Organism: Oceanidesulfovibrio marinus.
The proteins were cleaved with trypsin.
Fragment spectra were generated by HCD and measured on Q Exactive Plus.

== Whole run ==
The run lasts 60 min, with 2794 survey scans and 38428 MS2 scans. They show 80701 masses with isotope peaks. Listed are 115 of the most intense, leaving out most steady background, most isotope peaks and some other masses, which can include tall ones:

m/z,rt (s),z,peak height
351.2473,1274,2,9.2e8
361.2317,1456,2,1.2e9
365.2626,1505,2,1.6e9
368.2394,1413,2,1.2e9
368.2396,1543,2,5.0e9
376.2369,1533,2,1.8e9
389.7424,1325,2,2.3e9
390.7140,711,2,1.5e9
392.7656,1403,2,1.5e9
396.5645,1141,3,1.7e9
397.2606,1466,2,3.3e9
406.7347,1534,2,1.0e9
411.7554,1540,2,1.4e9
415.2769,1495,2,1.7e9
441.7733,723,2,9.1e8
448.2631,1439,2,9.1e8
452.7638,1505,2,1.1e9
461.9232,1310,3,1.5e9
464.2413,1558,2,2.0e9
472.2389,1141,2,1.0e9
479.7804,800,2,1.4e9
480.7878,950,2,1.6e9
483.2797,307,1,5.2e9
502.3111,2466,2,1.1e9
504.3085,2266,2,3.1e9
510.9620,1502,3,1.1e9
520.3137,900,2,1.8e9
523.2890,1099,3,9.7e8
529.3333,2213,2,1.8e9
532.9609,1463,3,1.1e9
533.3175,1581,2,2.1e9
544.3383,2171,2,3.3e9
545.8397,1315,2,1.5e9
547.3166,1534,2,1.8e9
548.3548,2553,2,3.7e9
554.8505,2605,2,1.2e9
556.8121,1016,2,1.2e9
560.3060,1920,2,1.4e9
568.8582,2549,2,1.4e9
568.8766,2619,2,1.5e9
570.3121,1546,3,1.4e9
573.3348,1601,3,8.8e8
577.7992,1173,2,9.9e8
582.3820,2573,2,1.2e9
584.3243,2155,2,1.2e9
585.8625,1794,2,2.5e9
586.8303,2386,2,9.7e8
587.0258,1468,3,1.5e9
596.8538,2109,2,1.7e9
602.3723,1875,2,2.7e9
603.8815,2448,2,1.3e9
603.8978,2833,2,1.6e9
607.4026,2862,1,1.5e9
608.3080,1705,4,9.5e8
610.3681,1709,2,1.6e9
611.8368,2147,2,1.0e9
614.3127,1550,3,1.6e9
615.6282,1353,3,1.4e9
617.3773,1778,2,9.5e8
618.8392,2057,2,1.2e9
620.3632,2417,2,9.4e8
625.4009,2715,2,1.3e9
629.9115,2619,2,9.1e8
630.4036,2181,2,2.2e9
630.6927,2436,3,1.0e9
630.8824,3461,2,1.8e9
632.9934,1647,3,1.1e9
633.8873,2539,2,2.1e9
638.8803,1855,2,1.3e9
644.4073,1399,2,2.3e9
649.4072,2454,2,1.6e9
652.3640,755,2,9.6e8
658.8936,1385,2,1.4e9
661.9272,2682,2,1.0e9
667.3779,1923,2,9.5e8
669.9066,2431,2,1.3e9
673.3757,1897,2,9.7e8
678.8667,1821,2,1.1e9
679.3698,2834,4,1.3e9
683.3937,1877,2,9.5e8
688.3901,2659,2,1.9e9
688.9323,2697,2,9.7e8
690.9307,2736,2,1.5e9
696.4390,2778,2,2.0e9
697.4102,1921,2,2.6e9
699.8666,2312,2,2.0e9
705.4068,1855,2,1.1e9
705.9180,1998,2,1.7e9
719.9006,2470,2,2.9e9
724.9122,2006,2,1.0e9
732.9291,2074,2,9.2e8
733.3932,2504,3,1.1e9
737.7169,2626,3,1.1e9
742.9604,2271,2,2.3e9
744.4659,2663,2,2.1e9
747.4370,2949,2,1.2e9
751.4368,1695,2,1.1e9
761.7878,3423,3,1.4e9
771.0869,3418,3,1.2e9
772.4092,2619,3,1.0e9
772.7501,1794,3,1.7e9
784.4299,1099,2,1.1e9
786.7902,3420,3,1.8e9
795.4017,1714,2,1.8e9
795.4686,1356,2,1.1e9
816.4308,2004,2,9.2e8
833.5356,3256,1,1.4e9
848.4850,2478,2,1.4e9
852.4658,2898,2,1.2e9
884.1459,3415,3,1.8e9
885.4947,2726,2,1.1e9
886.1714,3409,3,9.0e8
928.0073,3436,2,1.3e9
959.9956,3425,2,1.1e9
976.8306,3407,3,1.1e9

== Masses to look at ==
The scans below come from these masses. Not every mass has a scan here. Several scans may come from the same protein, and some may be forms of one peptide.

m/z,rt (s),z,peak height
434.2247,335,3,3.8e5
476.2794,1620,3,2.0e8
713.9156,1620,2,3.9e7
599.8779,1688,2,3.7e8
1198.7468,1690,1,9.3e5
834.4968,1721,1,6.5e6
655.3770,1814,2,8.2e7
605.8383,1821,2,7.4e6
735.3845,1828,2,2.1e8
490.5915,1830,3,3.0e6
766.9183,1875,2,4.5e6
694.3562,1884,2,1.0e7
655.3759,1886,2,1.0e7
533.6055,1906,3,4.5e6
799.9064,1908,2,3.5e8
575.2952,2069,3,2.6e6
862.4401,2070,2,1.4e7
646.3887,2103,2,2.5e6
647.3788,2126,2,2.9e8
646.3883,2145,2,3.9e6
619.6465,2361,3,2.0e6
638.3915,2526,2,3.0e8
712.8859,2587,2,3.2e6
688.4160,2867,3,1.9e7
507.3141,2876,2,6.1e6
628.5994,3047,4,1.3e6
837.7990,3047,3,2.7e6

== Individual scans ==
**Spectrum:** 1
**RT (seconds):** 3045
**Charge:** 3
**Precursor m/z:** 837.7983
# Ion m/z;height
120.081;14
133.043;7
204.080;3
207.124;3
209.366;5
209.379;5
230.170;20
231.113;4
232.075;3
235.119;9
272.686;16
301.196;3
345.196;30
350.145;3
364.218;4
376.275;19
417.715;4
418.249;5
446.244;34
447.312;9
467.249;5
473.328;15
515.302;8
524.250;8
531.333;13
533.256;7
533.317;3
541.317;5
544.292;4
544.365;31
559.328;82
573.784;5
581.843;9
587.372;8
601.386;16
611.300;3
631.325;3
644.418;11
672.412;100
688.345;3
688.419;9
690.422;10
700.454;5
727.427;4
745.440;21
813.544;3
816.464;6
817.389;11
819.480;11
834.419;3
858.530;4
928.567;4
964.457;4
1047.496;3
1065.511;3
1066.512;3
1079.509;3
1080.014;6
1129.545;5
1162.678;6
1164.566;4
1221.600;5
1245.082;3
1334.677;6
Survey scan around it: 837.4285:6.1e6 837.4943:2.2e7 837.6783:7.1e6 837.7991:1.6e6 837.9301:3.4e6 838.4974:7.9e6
First choice: [TMT6plex]-M[Oxidation]SLQEVATLMPHDLINPK[TMT6plex]
How sure: fairly high, 90%
Marked peaks:
- 230.17: whole tag
- 376.28: y1
- 473.33: y2
- 817.39: b5-NH3
- 581.84: y8^2
- 587.37: y3
- 816.46: prec-CH4SO^3
- 1162.68: y8
- 700.45: y4
- 928.57: y6
- 834.42: b5
- 533.32: y7^2
- 813.54: y5

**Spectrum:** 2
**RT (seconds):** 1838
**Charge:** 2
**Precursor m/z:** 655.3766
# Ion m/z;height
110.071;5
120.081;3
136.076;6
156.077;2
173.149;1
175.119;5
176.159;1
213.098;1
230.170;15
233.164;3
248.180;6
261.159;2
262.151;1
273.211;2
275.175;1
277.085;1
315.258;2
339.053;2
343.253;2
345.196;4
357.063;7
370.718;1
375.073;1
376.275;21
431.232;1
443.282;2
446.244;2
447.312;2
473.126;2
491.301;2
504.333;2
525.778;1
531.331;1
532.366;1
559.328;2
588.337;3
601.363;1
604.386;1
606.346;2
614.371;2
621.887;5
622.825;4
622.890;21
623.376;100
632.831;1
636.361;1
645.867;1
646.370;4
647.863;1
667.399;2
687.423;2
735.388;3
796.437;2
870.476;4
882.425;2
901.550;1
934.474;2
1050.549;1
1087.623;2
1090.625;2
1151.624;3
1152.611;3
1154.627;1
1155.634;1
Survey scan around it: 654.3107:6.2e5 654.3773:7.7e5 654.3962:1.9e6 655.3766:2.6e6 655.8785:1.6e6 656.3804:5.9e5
First choice: [TMT6plex]-DTLM[Oxidation]LDK[TMT6plex]
How sure: fairly high, 90%
Marked peaks:
- 623.38: prec-CH4SO^2
- 376.28: y1
- 230.17: whole tag
- 646.37: prec-H2O^2
- 345.20: b1
- 870.48: b6-CH4SO
- 446.24: b2
- 934.47: b6
- 559.33: b3
- 687.42: y4-CH4SO
- 491.30: y2
- 604.39: y3
- 901.55: y6-CH4SO
- 531.33: a3

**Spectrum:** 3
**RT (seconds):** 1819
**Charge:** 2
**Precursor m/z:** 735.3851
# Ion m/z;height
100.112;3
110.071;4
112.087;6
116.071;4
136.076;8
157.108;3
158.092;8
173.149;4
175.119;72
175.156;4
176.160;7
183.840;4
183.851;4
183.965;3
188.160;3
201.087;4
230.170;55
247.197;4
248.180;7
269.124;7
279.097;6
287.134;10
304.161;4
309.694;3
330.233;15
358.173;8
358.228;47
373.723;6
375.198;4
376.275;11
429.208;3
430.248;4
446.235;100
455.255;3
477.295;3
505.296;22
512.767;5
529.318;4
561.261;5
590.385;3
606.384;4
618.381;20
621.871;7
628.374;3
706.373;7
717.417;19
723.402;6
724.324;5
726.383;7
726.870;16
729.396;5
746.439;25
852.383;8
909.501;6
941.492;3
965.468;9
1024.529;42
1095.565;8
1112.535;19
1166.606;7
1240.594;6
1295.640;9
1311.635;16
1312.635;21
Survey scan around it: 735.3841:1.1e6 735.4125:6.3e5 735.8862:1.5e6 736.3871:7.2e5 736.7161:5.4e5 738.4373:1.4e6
First choice: [TMT6plex]-QFLQYDAAER
How sure: high, 99%
Marked peaks:
- 446.24: y4
- 175.12: y1
- 230.17: whole tag
- 358.23: b1
- 1024.53: b6
- 746.44: b4
- 505.30: b2
- 618.38: b3
- 1112.54: y9
- 726.87: prec-NH3^2
- 330.23: a1
- 287.13: y2-NH3
- 1295.64: b9
- 965.47: y8
- 136.08: immonium Y
- 158.09: y1-NH3
- 852.38: y7
- 358.17: y3-NH3
- 1095.57: b7
- 726.38: prec-H2O^2
- 1166.61: b8
- 909.50: b5
- 279.10: int YD
- 112.09: immonium R-NH3
- 724.32: y6
- 561.26: y5
- 304.16: y2
- 201.09: int AE
- 375.20: y3
- 157.11: y1-H2O
- 590.39: a3
- 429.21: y4-NH3

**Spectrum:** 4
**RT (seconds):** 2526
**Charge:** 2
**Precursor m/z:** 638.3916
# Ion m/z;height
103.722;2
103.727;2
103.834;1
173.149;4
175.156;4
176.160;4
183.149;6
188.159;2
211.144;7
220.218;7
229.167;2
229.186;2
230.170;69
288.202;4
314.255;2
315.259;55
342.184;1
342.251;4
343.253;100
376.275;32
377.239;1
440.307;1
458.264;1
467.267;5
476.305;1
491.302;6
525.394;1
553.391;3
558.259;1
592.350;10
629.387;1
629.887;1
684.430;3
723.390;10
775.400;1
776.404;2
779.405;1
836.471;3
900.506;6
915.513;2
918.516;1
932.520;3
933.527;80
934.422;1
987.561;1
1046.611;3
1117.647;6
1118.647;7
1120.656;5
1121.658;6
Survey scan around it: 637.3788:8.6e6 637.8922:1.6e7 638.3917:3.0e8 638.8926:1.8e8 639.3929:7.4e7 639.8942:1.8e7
First choice: [TMT6plex]-IPLMTDK[TMT6plex]
How sure: high, 99%
Marked peaks:
- 343.25: b1
- 933.53: y6
- 230.17: whole tag
- 315.26: a1
- 376.28: y1
- 592.35: y3
- 723.39: y4
- 211.14: int PL
- 491.30: y2
- 183.15: int PL-CO
- 900.51: b6
- 467.27: y6^2
- 836.47: y5
- 684.43: b4
- 553.39: b3
- 915.51: y6-H2O
- 629.89: prec-H2O^2 isotope
- 440.31: b2
- 558.26: int PLMTD
- 629.39: prec-H2O^2
- 525.39: a3
- 342.18: int PLM
- 458.26: y6-H2O^2

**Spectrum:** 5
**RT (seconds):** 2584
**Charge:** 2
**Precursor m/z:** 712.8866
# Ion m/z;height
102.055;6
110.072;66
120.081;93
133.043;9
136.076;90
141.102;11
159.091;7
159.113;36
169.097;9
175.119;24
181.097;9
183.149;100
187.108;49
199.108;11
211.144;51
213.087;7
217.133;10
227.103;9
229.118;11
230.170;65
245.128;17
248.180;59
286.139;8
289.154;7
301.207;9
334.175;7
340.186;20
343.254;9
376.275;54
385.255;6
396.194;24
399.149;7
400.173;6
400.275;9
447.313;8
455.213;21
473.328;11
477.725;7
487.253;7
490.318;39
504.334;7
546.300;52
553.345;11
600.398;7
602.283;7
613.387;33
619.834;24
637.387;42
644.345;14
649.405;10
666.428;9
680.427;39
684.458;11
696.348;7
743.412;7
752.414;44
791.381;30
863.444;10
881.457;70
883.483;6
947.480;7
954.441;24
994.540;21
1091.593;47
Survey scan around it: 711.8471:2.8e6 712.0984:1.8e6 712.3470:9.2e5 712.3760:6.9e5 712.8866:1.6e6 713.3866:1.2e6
First choice: SVFPIEDFNK[TMT6plex]
How sure: high, 99%
Marked peaks:
- 120.08: immonium F
- 881.46: y5
- 230.17: whole tag
- 376.28: y1
- 546.30: y7^2
- 187.11: b2
- 1091.59: y7
- 752.41: y4
- 637.39: y3
- 490.32: y2
- 159.11: a2
- 619.83: y8^2
- 994.54: y6
- 455.21: int PIED
- 340.19: int PIE
- 863.44: y5-H2O
- 169.10: b2-H2O
- 334.18: b3
- 602.28: int PIEDF
- 487.25: int FPIE
- 102.06: immonium E

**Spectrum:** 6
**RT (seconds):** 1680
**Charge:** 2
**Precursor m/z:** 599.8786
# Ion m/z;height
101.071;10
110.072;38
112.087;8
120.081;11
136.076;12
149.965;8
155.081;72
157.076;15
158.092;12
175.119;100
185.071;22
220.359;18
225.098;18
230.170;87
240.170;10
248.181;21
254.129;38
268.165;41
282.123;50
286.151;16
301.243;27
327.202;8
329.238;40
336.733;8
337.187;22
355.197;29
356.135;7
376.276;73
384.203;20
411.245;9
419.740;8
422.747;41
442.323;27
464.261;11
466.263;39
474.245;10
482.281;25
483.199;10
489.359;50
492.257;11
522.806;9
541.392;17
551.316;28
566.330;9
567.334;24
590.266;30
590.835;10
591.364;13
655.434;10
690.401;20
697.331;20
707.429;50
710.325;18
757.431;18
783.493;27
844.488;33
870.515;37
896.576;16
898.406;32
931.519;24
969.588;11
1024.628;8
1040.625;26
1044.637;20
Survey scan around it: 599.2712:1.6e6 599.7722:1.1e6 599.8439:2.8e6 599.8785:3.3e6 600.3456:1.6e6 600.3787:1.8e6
First choice: [TMT6plex]-VIVNQLQR
How sure: high, 99%
Marked peaks:
- 175.12: y1
- 230.17: whole tag
- 329.24: b1
- 870.52: y7
- 301.24: a1
- 442.32: b2
- 783.49: b5
- 757.43: y6
- 541.39: b3
- 286.15: y2-NH3
- 896.58: b6
- 591.36: prec-NH3^2
- 158.09: y1-NH3
- 101.07: immonium Q
- 655.43: b4
- 112.09: immonium R-NH3
- 327.20: int IVN
- 1024.63: b7

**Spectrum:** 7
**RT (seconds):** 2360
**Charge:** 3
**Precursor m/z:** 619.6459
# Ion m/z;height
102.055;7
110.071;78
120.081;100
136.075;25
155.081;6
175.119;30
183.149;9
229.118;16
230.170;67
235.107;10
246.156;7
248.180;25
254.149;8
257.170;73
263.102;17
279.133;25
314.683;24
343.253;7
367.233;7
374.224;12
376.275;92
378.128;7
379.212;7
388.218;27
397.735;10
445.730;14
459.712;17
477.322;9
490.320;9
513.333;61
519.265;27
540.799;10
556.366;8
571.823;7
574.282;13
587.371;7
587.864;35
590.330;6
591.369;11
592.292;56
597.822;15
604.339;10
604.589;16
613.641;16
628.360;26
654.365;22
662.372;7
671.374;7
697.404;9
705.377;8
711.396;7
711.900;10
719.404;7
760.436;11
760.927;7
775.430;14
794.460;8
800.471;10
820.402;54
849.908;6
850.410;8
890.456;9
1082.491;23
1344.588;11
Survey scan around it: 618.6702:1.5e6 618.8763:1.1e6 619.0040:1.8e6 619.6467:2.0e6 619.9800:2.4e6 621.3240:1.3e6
First choice: [TMT6plex]-GSW[Dioxidation]LDFDFDHK[TMT6plex]
How sure: fairly high, 90%
Marked peaks:
- 120.08: immonium F
- 376.28: y1
- 110.07: immonium H
- 257.17: y2^2
- 230.17: whole tag
- 513.33: y2
- 592.29: b3
- 820.40: b5
- 519.27: y6^2
- 388.22: y4^2
- 628.36: y3
- 314.68: y3^2
- 1082.49: b7
- 263.10: int DF
- 613.64: prec-H2O^3
- 229.12: int LD
- 445.73: y5^2
- 775.43: y4
- 574.28: b3-H2O
- 374.22: b2
- 1344.59: b9
- 235.11: int DF-CO
- 890.46: y5
- 705.38: b4
- 378.13: int DFD
- 379.21: y4-H2O^2

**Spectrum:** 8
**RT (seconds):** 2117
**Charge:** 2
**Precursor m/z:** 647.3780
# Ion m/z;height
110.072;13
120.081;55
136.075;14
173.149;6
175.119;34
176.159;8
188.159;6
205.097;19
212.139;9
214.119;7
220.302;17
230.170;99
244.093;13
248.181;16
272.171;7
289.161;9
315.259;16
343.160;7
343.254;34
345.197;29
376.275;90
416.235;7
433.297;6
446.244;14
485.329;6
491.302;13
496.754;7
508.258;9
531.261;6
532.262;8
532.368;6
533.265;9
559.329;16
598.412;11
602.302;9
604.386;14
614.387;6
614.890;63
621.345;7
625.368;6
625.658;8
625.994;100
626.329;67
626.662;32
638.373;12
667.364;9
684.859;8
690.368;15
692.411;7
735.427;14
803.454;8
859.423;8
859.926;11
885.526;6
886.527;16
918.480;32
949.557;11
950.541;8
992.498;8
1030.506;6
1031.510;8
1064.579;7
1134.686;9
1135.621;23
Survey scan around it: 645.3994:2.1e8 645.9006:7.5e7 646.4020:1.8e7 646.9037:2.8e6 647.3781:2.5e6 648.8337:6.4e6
Against scan 2, the neutral mass is about 16.00 Da lighter. The peaks in common include scan 2's b1, b2, b3, y1, y2 and y3. Shifted by that mass: that scan's b6 to 918.48.
First choice: [TMT6plex]-DTLMLDK[TMT6plex]
How sure: high, 99%
Marked peaks:
- 230.17: whole tag
- 376.28: y1
- 918.48: b6
- 345.20: b1
- 559.33: b3
- 690.37: b4
- 735.43: y4
- 604.39: y3
- 446.24: b2
- 491.30: y2
- 638.37: prec-H2O^2
- 949.56: y6
- 803.45: b5

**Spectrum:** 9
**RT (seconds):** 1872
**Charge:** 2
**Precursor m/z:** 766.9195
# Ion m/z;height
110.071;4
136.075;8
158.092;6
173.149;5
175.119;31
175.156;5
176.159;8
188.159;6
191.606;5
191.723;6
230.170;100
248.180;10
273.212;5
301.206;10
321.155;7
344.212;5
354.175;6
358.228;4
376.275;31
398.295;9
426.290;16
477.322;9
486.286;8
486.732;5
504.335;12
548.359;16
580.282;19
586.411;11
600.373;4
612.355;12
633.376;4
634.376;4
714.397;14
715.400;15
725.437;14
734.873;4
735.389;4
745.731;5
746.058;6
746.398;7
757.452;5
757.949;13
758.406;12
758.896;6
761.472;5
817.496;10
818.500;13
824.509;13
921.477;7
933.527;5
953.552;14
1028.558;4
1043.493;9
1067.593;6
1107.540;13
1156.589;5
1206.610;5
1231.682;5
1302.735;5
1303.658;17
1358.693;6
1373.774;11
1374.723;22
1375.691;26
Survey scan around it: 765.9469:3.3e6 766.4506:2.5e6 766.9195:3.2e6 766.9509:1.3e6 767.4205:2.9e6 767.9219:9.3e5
First choice: [TMT6plex]-PVGELVENQYR
How sure: high, 99%
Marked peaks:
- 230.17: whole tag
- 175.12: y1
- 580.28: y4
- 426.29: b2
- 953.55: b7
- 725.44: b5
- 824.51: b6
- 1107.54: y9
- 612.36: b4
- 758.41: prec-NH3^2
- 398.30: a2
- 136.08: immonium Y
- 921.48: y7
- 321.16: y2-NH3
- 158.09: y1-NH3
- 1067.59: b8
- 1206.61: y10

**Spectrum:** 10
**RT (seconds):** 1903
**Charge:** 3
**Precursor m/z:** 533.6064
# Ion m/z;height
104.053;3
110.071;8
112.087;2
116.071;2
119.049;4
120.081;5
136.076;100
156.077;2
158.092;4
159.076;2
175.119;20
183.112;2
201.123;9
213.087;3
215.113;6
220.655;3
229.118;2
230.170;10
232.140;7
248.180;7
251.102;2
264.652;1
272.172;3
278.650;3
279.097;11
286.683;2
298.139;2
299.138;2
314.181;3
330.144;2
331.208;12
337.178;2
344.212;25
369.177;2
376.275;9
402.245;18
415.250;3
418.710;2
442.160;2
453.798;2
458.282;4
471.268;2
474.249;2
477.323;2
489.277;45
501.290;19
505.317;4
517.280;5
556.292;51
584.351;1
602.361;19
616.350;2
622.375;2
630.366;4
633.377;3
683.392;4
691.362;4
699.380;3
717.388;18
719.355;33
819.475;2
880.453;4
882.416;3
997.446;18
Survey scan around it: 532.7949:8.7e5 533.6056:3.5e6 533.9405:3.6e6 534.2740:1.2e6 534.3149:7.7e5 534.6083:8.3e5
First choice: [TMT6plex]-NPDYYDLSAVGR
How sure: high, 99%
Marked peaks:
- 136.08: immonium Y
- 556.29: b3
- 489.28: y5
- 719.36: b4
- 344.21: b1
- 175.12: y1
- 602.36: y6
- 717.39: y7
- 402.25: y4
- 997.45: b6
- 331.21: y3
- 279.10: int DY
- 230.17: whole tag
- 201.12: int LS
- 232.14: y2
- 215.11: y2-NH3
- 158.09: y1-NH3
- 691.36: a4
- 880.45: y8
- 314.18: y3-NH3
- 699.38: y7-H2O
- 213.09: int PD
- 882.42: b5
- 159.08: int SA
- 251.10: int DY-CO
- 183.11: int LS-H2O
- 112.09: immonium R-NH3
- 442.16: int DYY
- 229.12: int DL
- 471.27: y5-H2O
- 584.35: y6-H2O

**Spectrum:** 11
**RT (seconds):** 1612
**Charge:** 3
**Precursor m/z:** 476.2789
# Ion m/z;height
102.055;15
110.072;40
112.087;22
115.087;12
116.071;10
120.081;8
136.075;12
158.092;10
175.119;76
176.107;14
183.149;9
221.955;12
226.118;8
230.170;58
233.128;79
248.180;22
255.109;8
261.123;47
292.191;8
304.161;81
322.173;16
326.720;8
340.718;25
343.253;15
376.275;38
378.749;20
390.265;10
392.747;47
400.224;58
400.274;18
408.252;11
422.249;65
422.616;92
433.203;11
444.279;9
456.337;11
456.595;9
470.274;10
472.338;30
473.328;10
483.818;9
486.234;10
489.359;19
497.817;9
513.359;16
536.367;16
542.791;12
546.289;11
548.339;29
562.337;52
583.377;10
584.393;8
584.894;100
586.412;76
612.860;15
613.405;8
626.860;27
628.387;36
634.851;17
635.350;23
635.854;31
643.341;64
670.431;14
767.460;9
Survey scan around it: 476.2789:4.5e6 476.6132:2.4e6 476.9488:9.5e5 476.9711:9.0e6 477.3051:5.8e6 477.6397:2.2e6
First choice: [TMT6plex]-LGLDRPLEER
How sure: high, 99%
Marked peaks:
- 304.16: y2
- 175.12: y1
- 643.34: y5
- 400.22: y6^2
- 230.17: whole tag
- 562.34: b8^2
- 392.75: b5^2
- 628.39: b4
- 626.86: b9^2
- 112.09: immonium R-NH3
- 400.27: b2
- 513.36: b3
- 322.17: y5^2
- 343.25: b1
- 102.06: immonium E
- 542.79: y9^2
- 433.20: y3
- 546.29: y4
- 158.09: y1-NH3
- 470.27: prec-H2O^3
- 497.82: b7^2
- 767.46: b5-NH3

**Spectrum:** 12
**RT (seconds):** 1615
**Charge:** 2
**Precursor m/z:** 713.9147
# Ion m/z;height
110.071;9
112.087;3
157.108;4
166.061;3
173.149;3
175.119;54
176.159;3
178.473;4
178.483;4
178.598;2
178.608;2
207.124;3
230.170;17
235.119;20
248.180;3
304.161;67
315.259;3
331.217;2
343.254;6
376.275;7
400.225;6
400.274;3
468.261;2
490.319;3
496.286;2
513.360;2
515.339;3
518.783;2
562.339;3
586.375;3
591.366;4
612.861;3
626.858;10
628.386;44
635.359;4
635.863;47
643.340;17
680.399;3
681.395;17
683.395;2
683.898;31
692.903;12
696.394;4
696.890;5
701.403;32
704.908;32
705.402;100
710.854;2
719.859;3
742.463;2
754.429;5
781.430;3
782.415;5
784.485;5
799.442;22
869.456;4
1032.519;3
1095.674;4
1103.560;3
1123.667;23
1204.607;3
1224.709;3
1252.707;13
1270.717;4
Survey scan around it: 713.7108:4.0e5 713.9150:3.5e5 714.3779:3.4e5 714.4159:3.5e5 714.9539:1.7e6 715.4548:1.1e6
The same neutral mass as scan 11, in a different charge state and at about the same time. Recurring here: scan 11's b3, b4, b8^2, b9^2, y1, y2, y5 and y6^2.
First choice: [TMT6plex]-LGLDRPLEER
How sure: high, 99%
Marked peaks:
- 705.40: prec-NH3^2
- 304.16: y2
- 175.12: y1
- 628.39: b4
- 704.91: prec-H2O^2
- 1123.67: b8
- 799.44: y6
- 643.34: y5
- 230.17: whole tag
- 1252.71: b9
- 626.86: b9^2
- 343.25: b1
- 400.23: y6^2
- 782.42: y6-NH3
- 784.49: b5
- 1095.67: a8
- 157.11: y1-H2O
- 1224.71: a9
- 112.09: immonium R-NH3
- 400.27: b2
- 562.34: b8^2
- 781.43: y6-H2O
- 315.26: a1
- 496.29: int RPLE
- 513.36: b3

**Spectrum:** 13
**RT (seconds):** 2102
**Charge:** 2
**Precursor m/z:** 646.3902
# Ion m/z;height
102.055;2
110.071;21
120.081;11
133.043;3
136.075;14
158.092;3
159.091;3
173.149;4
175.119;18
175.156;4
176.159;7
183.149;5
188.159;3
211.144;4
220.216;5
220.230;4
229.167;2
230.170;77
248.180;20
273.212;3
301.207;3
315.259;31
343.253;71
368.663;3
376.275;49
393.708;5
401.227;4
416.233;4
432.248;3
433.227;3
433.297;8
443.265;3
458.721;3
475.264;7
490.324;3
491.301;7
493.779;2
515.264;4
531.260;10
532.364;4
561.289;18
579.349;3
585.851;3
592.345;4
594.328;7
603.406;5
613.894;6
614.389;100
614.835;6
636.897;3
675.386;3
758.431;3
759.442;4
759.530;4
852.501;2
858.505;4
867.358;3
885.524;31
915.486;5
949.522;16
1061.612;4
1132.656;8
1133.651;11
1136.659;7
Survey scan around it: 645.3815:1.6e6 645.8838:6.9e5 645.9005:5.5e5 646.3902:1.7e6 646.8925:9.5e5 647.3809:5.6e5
Compared with scan 4, the neutral mass is about 16.00 Da heavier. The peaks in common include scan 4's b1, y1, y2 and y3. Shifted by that mass, divided by the ion's charge: scan 4's y6 to 949.52, y6^2 to 475.26.
First choice: [TMT6plex]-IPLM[Oxidation]TDK[TMT6plex]
How sure: fairly high, 95%
Marked peaks:
- 614.39: prec-CH4SO^2
- 230.17: whole tag
- 343.25: b1
- 376.28: y1
- 885.52: y6-CH4SO
- 315.26: a1
- 949.52: y6
- 491.30: y2
- 475.26: y6^2
- 592.35: y3
- 675.39: y4-CH4SO
- 443.27: y6-CH4SO^2
- 852.50: b6-CH4SO

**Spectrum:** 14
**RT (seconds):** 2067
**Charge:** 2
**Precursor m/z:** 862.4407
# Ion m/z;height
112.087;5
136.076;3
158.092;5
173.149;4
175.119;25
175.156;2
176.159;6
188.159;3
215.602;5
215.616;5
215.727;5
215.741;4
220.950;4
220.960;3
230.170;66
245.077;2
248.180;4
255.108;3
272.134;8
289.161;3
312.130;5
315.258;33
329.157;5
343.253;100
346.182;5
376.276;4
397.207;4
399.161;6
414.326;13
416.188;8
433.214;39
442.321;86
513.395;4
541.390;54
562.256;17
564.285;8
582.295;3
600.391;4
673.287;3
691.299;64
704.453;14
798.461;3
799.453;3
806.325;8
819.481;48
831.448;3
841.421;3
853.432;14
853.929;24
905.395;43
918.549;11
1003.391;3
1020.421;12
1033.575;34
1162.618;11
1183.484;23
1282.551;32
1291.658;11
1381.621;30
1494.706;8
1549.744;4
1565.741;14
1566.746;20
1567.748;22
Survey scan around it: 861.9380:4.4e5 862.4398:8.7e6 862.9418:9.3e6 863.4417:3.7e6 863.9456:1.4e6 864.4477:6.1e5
First choice: [TMT6plex]-LVVYDVDEESGNR
How sure: high, 99%
Marked peaks:
- 343.25: b1
- 442.32: b2
- 230.17: whole tag
- 691.30: y6
- 541.39: b3
- 819.48: b5
- 905.40: y8
- 433.21: y4
- 1033.58: b7
- 315.26: a1
- 1282.55: y11
- 1381.62: y12
- 175.12: y1
- 853.93: prec-NH3^2
- 1183.48: y10
- 562.26: y5
- 704.45: b4
- 853.43: prec-H2O^2
- 414.33: a2
- 1020.42: y9
- 1162.62: b8
- 1291.66: b9
- 918.55: b6
- 416.19: y4-NH3
- 806.33: y7
- 272.13: y2-NH3
- 329.16: y3-NH3
- 112.09: immonium R-NH3
- 158.09: y1-NH3
- 346.18: y3
- 1549.74: b12
- 513.40: a3
- 673.29: y6-H2O
- 1003.39: y9-NH3
- 289.16: y2
- 136.08: immonium Y
- 245.08: int DE

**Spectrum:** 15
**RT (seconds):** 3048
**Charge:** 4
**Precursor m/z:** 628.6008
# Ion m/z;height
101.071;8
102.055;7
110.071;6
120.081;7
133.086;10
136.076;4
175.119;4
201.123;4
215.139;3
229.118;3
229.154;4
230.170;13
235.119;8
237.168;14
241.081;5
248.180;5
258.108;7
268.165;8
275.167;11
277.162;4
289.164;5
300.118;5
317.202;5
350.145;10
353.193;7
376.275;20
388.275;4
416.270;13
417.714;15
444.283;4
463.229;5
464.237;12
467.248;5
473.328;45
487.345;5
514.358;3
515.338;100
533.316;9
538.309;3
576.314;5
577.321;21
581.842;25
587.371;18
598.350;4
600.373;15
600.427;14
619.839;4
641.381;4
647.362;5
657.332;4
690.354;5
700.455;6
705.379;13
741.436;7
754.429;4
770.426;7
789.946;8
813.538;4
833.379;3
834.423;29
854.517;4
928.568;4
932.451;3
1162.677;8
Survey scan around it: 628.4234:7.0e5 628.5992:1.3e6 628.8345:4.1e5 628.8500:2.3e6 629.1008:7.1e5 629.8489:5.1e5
Same neutral mass as scan 1, in a different charge state and at about the same time. The peaks in common include that scan's y2, y3, y4, y5, y6, y7^2, y8 and y8^2.
First choice: [TMT6plex]-M[Oxidation]SLQEVATLMPHDLINPK[TMT6plex]
How sure: high, 99%
Marked peaks:
- 473.33: y2
- 834.42: b5
- 581.84: y8^2
- 577.32: b3
- 376.28: y1
- 587.37: y3
- 237.17: y2^2
- 705.38: b4
- 230.17: whole tag
- 464.24: b2
- 350.15: int PHD
- 533.32: y7^2
- 789.95: y12^2
- 1162.68: y8
- 101.07: immonium Q
- 102.06: immonium E
- 770.43: b5-CH4SO
- 700.46: y4
- 110.07: immonium H
- 463.23: int PHDL
- 690.35: int PHDLIN
- 647.36: y9^2
- 576.31: int PHDLI
- 754.43: y11^2
- 813.54: y5
- 928.57: y6
- 641.38: b4-CH4SO

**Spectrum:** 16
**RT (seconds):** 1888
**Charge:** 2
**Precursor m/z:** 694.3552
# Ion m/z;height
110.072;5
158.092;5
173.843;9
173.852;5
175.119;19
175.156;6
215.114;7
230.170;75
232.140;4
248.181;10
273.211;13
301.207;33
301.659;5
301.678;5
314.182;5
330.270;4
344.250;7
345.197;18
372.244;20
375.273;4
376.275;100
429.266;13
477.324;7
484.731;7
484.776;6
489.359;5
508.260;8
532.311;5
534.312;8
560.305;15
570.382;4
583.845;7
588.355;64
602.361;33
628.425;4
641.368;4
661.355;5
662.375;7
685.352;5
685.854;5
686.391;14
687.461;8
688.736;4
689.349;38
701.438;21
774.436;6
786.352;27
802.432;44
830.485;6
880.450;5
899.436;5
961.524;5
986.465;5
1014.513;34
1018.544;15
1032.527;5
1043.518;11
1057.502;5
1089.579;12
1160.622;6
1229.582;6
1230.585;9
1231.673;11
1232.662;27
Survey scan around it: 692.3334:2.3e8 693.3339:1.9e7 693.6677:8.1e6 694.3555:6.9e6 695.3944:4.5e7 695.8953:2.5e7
Compared with scan 10, this peptide measures about 211.10 Da lighter. Shared peaks include that scan's y1, y2, y6 and y8. Shifted by that mass: that scan's b3 to 345.20 (b1 here), b4 to 508.26 (b2 here), b6 to 786.35 (b4 here).
First choice: [TMT6plex]-DYYDLSAVGR
How sure: high, 99%
Marked peaks:
- 230.17: whole tag
- 602.36: y6
- 786.35: b4
- 175.12: y1
- 345.20: b1
- 1043.52: y9
- 508.26: b2
- 215.11: y2-NH3
- 986.47: b6
- 314.18: y3-NH3
- 880.45: y8
- 685.85: prec-H2O^2 isotope
- 899.44: b5
- 685.35: prec-H2O^2
- 158.09: y1-NH3
- 1057.50: b7
- 232.14: y2

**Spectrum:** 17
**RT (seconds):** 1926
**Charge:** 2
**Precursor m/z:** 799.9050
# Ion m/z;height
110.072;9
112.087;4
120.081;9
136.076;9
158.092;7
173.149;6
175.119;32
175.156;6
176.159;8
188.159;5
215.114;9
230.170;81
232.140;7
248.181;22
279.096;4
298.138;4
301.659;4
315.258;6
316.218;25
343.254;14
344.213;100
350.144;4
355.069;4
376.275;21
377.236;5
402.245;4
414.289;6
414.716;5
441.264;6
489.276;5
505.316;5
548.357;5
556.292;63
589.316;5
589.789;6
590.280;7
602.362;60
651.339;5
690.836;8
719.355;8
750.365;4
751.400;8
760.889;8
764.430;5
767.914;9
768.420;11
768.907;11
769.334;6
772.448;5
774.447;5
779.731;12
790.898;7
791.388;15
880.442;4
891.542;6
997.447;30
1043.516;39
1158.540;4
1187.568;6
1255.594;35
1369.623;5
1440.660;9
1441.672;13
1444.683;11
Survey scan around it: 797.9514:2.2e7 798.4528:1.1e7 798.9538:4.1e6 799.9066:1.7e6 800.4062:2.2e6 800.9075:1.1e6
The same neutral mass as scan 10, in a different charge state and at about the same time. The peaks in common include that scan's b3, b4, b6, y1, y2, y4, y5 and y6.
First choice: [TMT6plex]-NPDYYDLSAVGR
How sure: high, 99%
Marked peaks:
- 344.21: b1
- 230.17: whole tag
- 556.29: b3
- 602.36: y6
- 1043.52: y9
- 1255.59: y11
- 175.12: y1
- 997.45: b6
- 316.22: a1
- 791.39: prec-NH3^2
- 136.08: immonium Y
- 215.11: y2-NH3
- 719.36: b4
- 790.90: prec-H2O^2
- 158.09: y1-NH3
- 232.14: y2
- 441.26: b2
- 489.28: y5
- 112.09: immonium R-NH3
- 279.10: int DY
- 1158.54: y10
- 402.25: y4

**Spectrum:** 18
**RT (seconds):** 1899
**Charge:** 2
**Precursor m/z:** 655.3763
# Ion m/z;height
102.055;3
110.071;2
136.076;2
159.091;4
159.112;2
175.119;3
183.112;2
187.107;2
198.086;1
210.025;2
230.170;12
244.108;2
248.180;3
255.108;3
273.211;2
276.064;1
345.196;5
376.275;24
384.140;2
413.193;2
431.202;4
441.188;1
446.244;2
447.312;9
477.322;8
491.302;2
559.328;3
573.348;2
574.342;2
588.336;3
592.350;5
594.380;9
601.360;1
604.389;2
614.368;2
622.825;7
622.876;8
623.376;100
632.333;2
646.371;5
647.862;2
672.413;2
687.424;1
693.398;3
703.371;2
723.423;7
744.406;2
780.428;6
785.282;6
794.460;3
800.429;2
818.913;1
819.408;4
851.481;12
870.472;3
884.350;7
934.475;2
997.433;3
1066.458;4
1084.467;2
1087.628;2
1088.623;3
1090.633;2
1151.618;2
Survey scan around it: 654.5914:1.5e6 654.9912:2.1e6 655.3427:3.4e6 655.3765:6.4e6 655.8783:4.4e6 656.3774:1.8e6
Same precursor as scan 2. Shared peaks include that scan's b1, b2, b3, b6, y1, y2 and y3.
First choice: [TMT6plex]-DTLM[Oxidation]LDK[TMT6plex]
How sure: fairly high, 90%
Marked peaks:
- 623.38: prec-CH4SO^2
- 376.28: y1
- 230.17: whole tag
- 345.20: b1
- 646.37: prec-H2O^2
- 870.47: b6-CH4SO
- 559.33: b3
- 446.24: b2
- 491.30: y2
- 604.39: y3
- 934.48: b6
- 687.42: y4-CH4SO

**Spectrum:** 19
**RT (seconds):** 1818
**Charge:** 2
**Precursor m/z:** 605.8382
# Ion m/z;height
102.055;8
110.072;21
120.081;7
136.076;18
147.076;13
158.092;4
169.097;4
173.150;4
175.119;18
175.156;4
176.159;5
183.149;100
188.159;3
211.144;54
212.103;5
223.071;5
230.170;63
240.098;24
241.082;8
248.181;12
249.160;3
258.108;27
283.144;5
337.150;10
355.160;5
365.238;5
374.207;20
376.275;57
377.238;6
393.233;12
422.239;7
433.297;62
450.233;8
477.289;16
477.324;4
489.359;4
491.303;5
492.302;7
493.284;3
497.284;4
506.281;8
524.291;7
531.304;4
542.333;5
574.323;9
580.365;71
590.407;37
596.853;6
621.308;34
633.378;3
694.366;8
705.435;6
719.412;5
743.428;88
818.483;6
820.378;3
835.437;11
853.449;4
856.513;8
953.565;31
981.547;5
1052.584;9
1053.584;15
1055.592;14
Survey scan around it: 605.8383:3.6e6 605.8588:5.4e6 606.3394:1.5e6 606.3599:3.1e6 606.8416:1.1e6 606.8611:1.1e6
First choice: EQPIYFGK[TMT6plex]
How sure: high, 99%
Marked peaks:
- 183.15: int PI-CO
- 743.43: y4
- 580.37: y3
- 230.17: whole tag
- 433.30: y2
- 376.28: y1
- 211.14: int PI
- 953.57: y6
- 258.11: b2
- 240.10: b2-H2O
- 374.21: int PIY
- 136.08: immonium Y
- 477.29: y6^2
- 337.15: b3-H2O
- 856.51: y5
- 450.23: b4-H2O
- 102.06: a1
- 241.08: b2-NH3
- 120.08: immonium F
- 355.16: b3

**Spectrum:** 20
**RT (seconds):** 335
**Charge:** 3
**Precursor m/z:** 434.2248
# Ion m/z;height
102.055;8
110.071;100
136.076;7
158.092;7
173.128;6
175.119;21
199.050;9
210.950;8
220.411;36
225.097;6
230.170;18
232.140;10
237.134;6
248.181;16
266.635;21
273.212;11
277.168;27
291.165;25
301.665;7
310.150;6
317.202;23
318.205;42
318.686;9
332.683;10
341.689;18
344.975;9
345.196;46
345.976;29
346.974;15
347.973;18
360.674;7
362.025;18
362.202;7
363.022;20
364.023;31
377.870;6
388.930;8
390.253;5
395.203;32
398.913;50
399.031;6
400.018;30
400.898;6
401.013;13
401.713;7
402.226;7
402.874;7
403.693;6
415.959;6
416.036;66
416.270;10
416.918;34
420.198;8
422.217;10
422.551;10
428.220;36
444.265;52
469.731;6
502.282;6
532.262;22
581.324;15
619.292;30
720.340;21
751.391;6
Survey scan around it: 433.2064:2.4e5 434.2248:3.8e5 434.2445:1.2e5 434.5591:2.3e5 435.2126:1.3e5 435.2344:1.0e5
First choice: [TMT6plex]-DVHTSHYGR
How sure: high, 99%
Marked peaks:
- 110.07: immonium H
- 444.27: b2
- 345.20: b1
- 428.22: prec-H2O^3
- 395.20: y3
- 619.29: y5
- 291.17: b3^2
- 317.20: a1
- 532.26: y4
- 175.12: y1
- 266.64: y4^2
- 720.34: y6
- 341.69: b4^2
- 230.17: whole tag
- 581.32: b3
- 232.14: y2
- 416.27: a2
- 332.68: b4-H2O^2
- 420.20: y7-H2O^2
- 360.67: y6^2
- 158.09: y1-NH3
- 136.08: immonium Y
- 751.39: b5-H2O
- 237.13: int VH
- 469.73: y8-H2O^2
- 225.10: int SH
- 310.15: y5^2

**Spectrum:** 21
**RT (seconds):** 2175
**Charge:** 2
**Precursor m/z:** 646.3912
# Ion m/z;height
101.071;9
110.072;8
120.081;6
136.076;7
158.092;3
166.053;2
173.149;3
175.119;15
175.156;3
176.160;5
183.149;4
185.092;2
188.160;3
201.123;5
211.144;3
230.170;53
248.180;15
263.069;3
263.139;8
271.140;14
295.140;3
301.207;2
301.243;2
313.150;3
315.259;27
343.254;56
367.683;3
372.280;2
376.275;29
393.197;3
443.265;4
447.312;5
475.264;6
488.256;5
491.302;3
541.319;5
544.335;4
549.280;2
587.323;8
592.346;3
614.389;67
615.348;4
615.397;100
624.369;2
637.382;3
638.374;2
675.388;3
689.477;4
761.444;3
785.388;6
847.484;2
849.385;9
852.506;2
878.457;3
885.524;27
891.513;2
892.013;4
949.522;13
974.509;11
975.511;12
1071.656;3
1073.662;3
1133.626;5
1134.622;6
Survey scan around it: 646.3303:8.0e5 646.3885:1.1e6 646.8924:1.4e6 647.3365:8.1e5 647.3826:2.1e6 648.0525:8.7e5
The same precursor as scan 13. Shared peaks include scan 13's b1, y1, y2, y3, y6 and y6^2.
First choice: [TMT6plex]-IPLM[Oxidation]TDK[TMT6plex]
How sure: fairly high, 95%
Marked peaks:
- 614.39: prec-CH4SO^2
- 343.25: b1
- 230.17: whole tag
- 376.28: y1
- 885.52: y6-CH4SO
- 315.26: a1
- 949.52: y6
- 475.26: y6^2
- 443.27: y6-CH4SO^2
- 491.30: y2
- 675.39: y4-CH4SO
- 592.35: y3
- 637.38: prec-H2O^2
- 852.51: b6-CH4SO

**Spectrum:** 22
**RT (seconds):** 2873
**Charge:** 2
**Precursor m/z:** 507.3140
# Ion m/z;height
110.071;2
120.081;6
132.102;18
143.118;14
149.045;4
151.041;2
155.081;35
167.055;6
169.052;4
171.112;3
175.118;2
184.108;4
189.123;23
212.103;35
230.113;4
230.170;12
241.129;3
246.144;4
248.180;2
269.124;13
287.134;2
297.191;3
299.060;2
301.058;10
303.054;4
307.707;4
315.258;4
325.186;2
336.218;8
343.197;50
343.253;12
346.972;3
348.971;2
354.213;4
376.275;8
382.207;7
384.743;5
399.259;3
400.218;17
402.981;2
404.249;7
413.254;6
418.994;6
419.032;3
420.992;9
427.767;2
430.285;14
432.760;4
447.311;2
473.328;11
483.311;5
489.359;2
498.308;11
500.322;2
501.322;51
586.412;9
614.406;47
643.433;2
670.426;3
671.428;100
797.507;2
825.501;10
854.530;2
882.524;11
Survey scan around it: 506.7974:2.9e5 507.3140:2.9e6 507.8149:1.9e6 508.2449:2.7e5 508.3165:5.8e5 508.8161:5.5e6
First choice: [TMT6plex]-LSALGPGGL
How sure: high, 99%
Marked peaks:
- 671.43: b5
- 501.32: b3
- 343.20: y4
- 614.41: b4
- 212.10: int GPG
- 155.08: int GP
- 189.12: y2
- 132.10: y1
- 400.22: y5
- 430.29: b2
- 269.12: int GPGG
- 343.25: b1
- 230.17: whole tag
- 882.52: b8
- 498.31: prec-H2O^2
- 473.33: a3
- 825.50: b7
- 586.41: a4
- 483.31: b3-H2O
- 246.14: y3
- 315.26: a1
- 171.11: y2-H2O
- 797.51: a7
- 325.19: y4-H2O
- 854.53: a8
- 643.43: a5

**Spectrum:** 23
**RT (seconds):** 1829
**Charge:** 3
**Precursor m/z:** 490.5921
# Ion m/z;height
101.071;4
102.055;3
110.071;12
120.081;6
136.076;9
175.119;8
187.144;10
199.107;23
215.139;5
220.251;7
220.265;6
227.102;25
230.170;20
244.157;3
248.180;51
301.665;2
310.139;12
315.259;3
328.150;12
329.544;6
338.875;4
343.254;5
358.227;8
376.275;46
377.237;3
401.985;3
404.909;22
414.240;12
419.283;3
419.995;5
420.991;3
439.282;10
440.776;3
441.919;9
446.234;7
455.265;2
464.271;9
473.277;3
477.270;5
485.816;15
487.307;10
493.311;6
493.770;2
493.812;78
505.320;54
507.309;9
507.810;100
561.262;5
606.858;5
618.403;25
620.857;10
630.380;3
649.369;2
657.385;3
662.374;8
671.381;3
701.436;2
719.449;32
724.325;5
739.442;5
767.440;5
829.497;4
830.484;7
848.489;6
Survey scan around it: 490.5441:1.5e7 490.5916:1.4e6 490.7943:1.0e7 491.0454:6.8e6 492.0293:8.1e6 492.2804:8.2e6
Same neutral mass as scan 3, at another charge and at about the same time. The peaks in common include scan 3's b1, y1, y4, y5 and y6.
First choice: [TMT6plex]-QFLQYDAAER
How sure: fairly high, 90%
Marked peaks:
- 230.17: whole tag
- 136.08: immonium Y
- 175.12: y1
- 358.23: b1
- 446.23: y4
- 120.08: immonium F
- 724.33: y6
- 561.26: y5
- 101.07: immonium Q
- 102.06: immonium E

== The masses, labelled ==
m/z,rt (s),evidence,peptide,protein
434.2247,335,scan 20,[TMT6plex]-DVHTSHYGR,rpoB
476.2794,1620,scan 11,[TMT6plex]-LGLDRPLEER,rpoB
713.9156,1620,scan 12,[TMT6plex]-LGLDRPLEER,rpoB
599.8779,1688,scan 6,[TMT6plex]-VIVNQLQR,rpoB
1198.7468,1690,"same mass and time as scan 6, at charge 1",[TMT6plex]-VIVNQLQR,rpoB
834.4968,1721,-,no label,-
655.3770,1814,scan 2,[TMT6plex]-DTLM[Oxidation]LDK[TMT6plex],rpoB
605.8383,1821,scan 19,EQPIYFGK[TMT6plex],rpoB
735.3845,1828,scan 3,[TMT6plex]-QFLQYDAAER,rpoB
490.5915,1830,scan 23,[TMT6plex]-QFLQYDAAER,rpoB
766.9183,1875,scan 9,[TMT6plex]-PVGELVENQYR,rpoB
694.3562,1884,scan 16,[TMT6plex]-DYYDLSAVGR,rpoB
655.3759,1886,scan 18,[TMT6plex]-DTLM[Oxidation]LDK[TMT6plex],rpoB
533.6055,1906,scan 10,[TMT6plex]-NPDYYDLSAVGR,rpoB
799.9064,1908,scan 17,[TMT6plex]-NPDYYDLSAVGR,rpoB
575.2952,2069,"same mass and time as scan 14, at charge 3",[TMT6plex]-LVVYDVDEESGNR,rpoB
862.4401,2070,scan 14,[TMT6plex]-LVVYDVDEESGNR,rpoB
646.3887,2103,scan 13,[TMT6plex]-IPLM[Oxidation]TDK[TMT6plex],rpoB
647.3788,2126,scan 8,[TMT6plex]-DTLMLDK[TMT6plex],rpoB
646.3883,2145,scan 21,[TMT6plex]-IPLM[Oxidation]TDK[TMT6plex],rpoB
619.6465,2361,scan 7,[TMT6plex]-GSW[Dioxidation]LDFDFDHK[TMT6plex],rpoB
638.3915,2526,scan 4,[TMT6plex]-IPLMTDK[TMT6plex],rpoB
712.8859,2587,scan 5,SVFPIEDFNK[TMT6plex],rpoB
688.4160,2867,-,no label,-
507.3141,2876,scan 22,[TMT6plex]-LSALGPGGL,rpoB
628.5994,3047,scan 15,[TMT6plex]-M[Oxidation]SLQEVATLMPHDLINPK[TMT6plex],rpoB
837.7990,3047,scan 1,[TMT6plex]-M[Oxidation]SLQEVATLMPHDLINPK[TMT6plex],rpoB

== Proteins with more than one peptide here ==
- Scans 1, 2, 3, 4, 5, 6, 7, 8, 9, 10, 11, 12, 13, 14, 15, 16, 17, 18, 19, 20, 21, 22 and 23: 15 peptides of DNA-directed RNA polymerase subunit beta (rpoB, A0ABX6NLD5). These scans cover residues 30-39, 51-60, 98-110, 117-131, 142-149, 179-189, 348-354, 390-401, 408-417, 454-464, 478-495, 529-537 and 548-556 of its 1367 residues.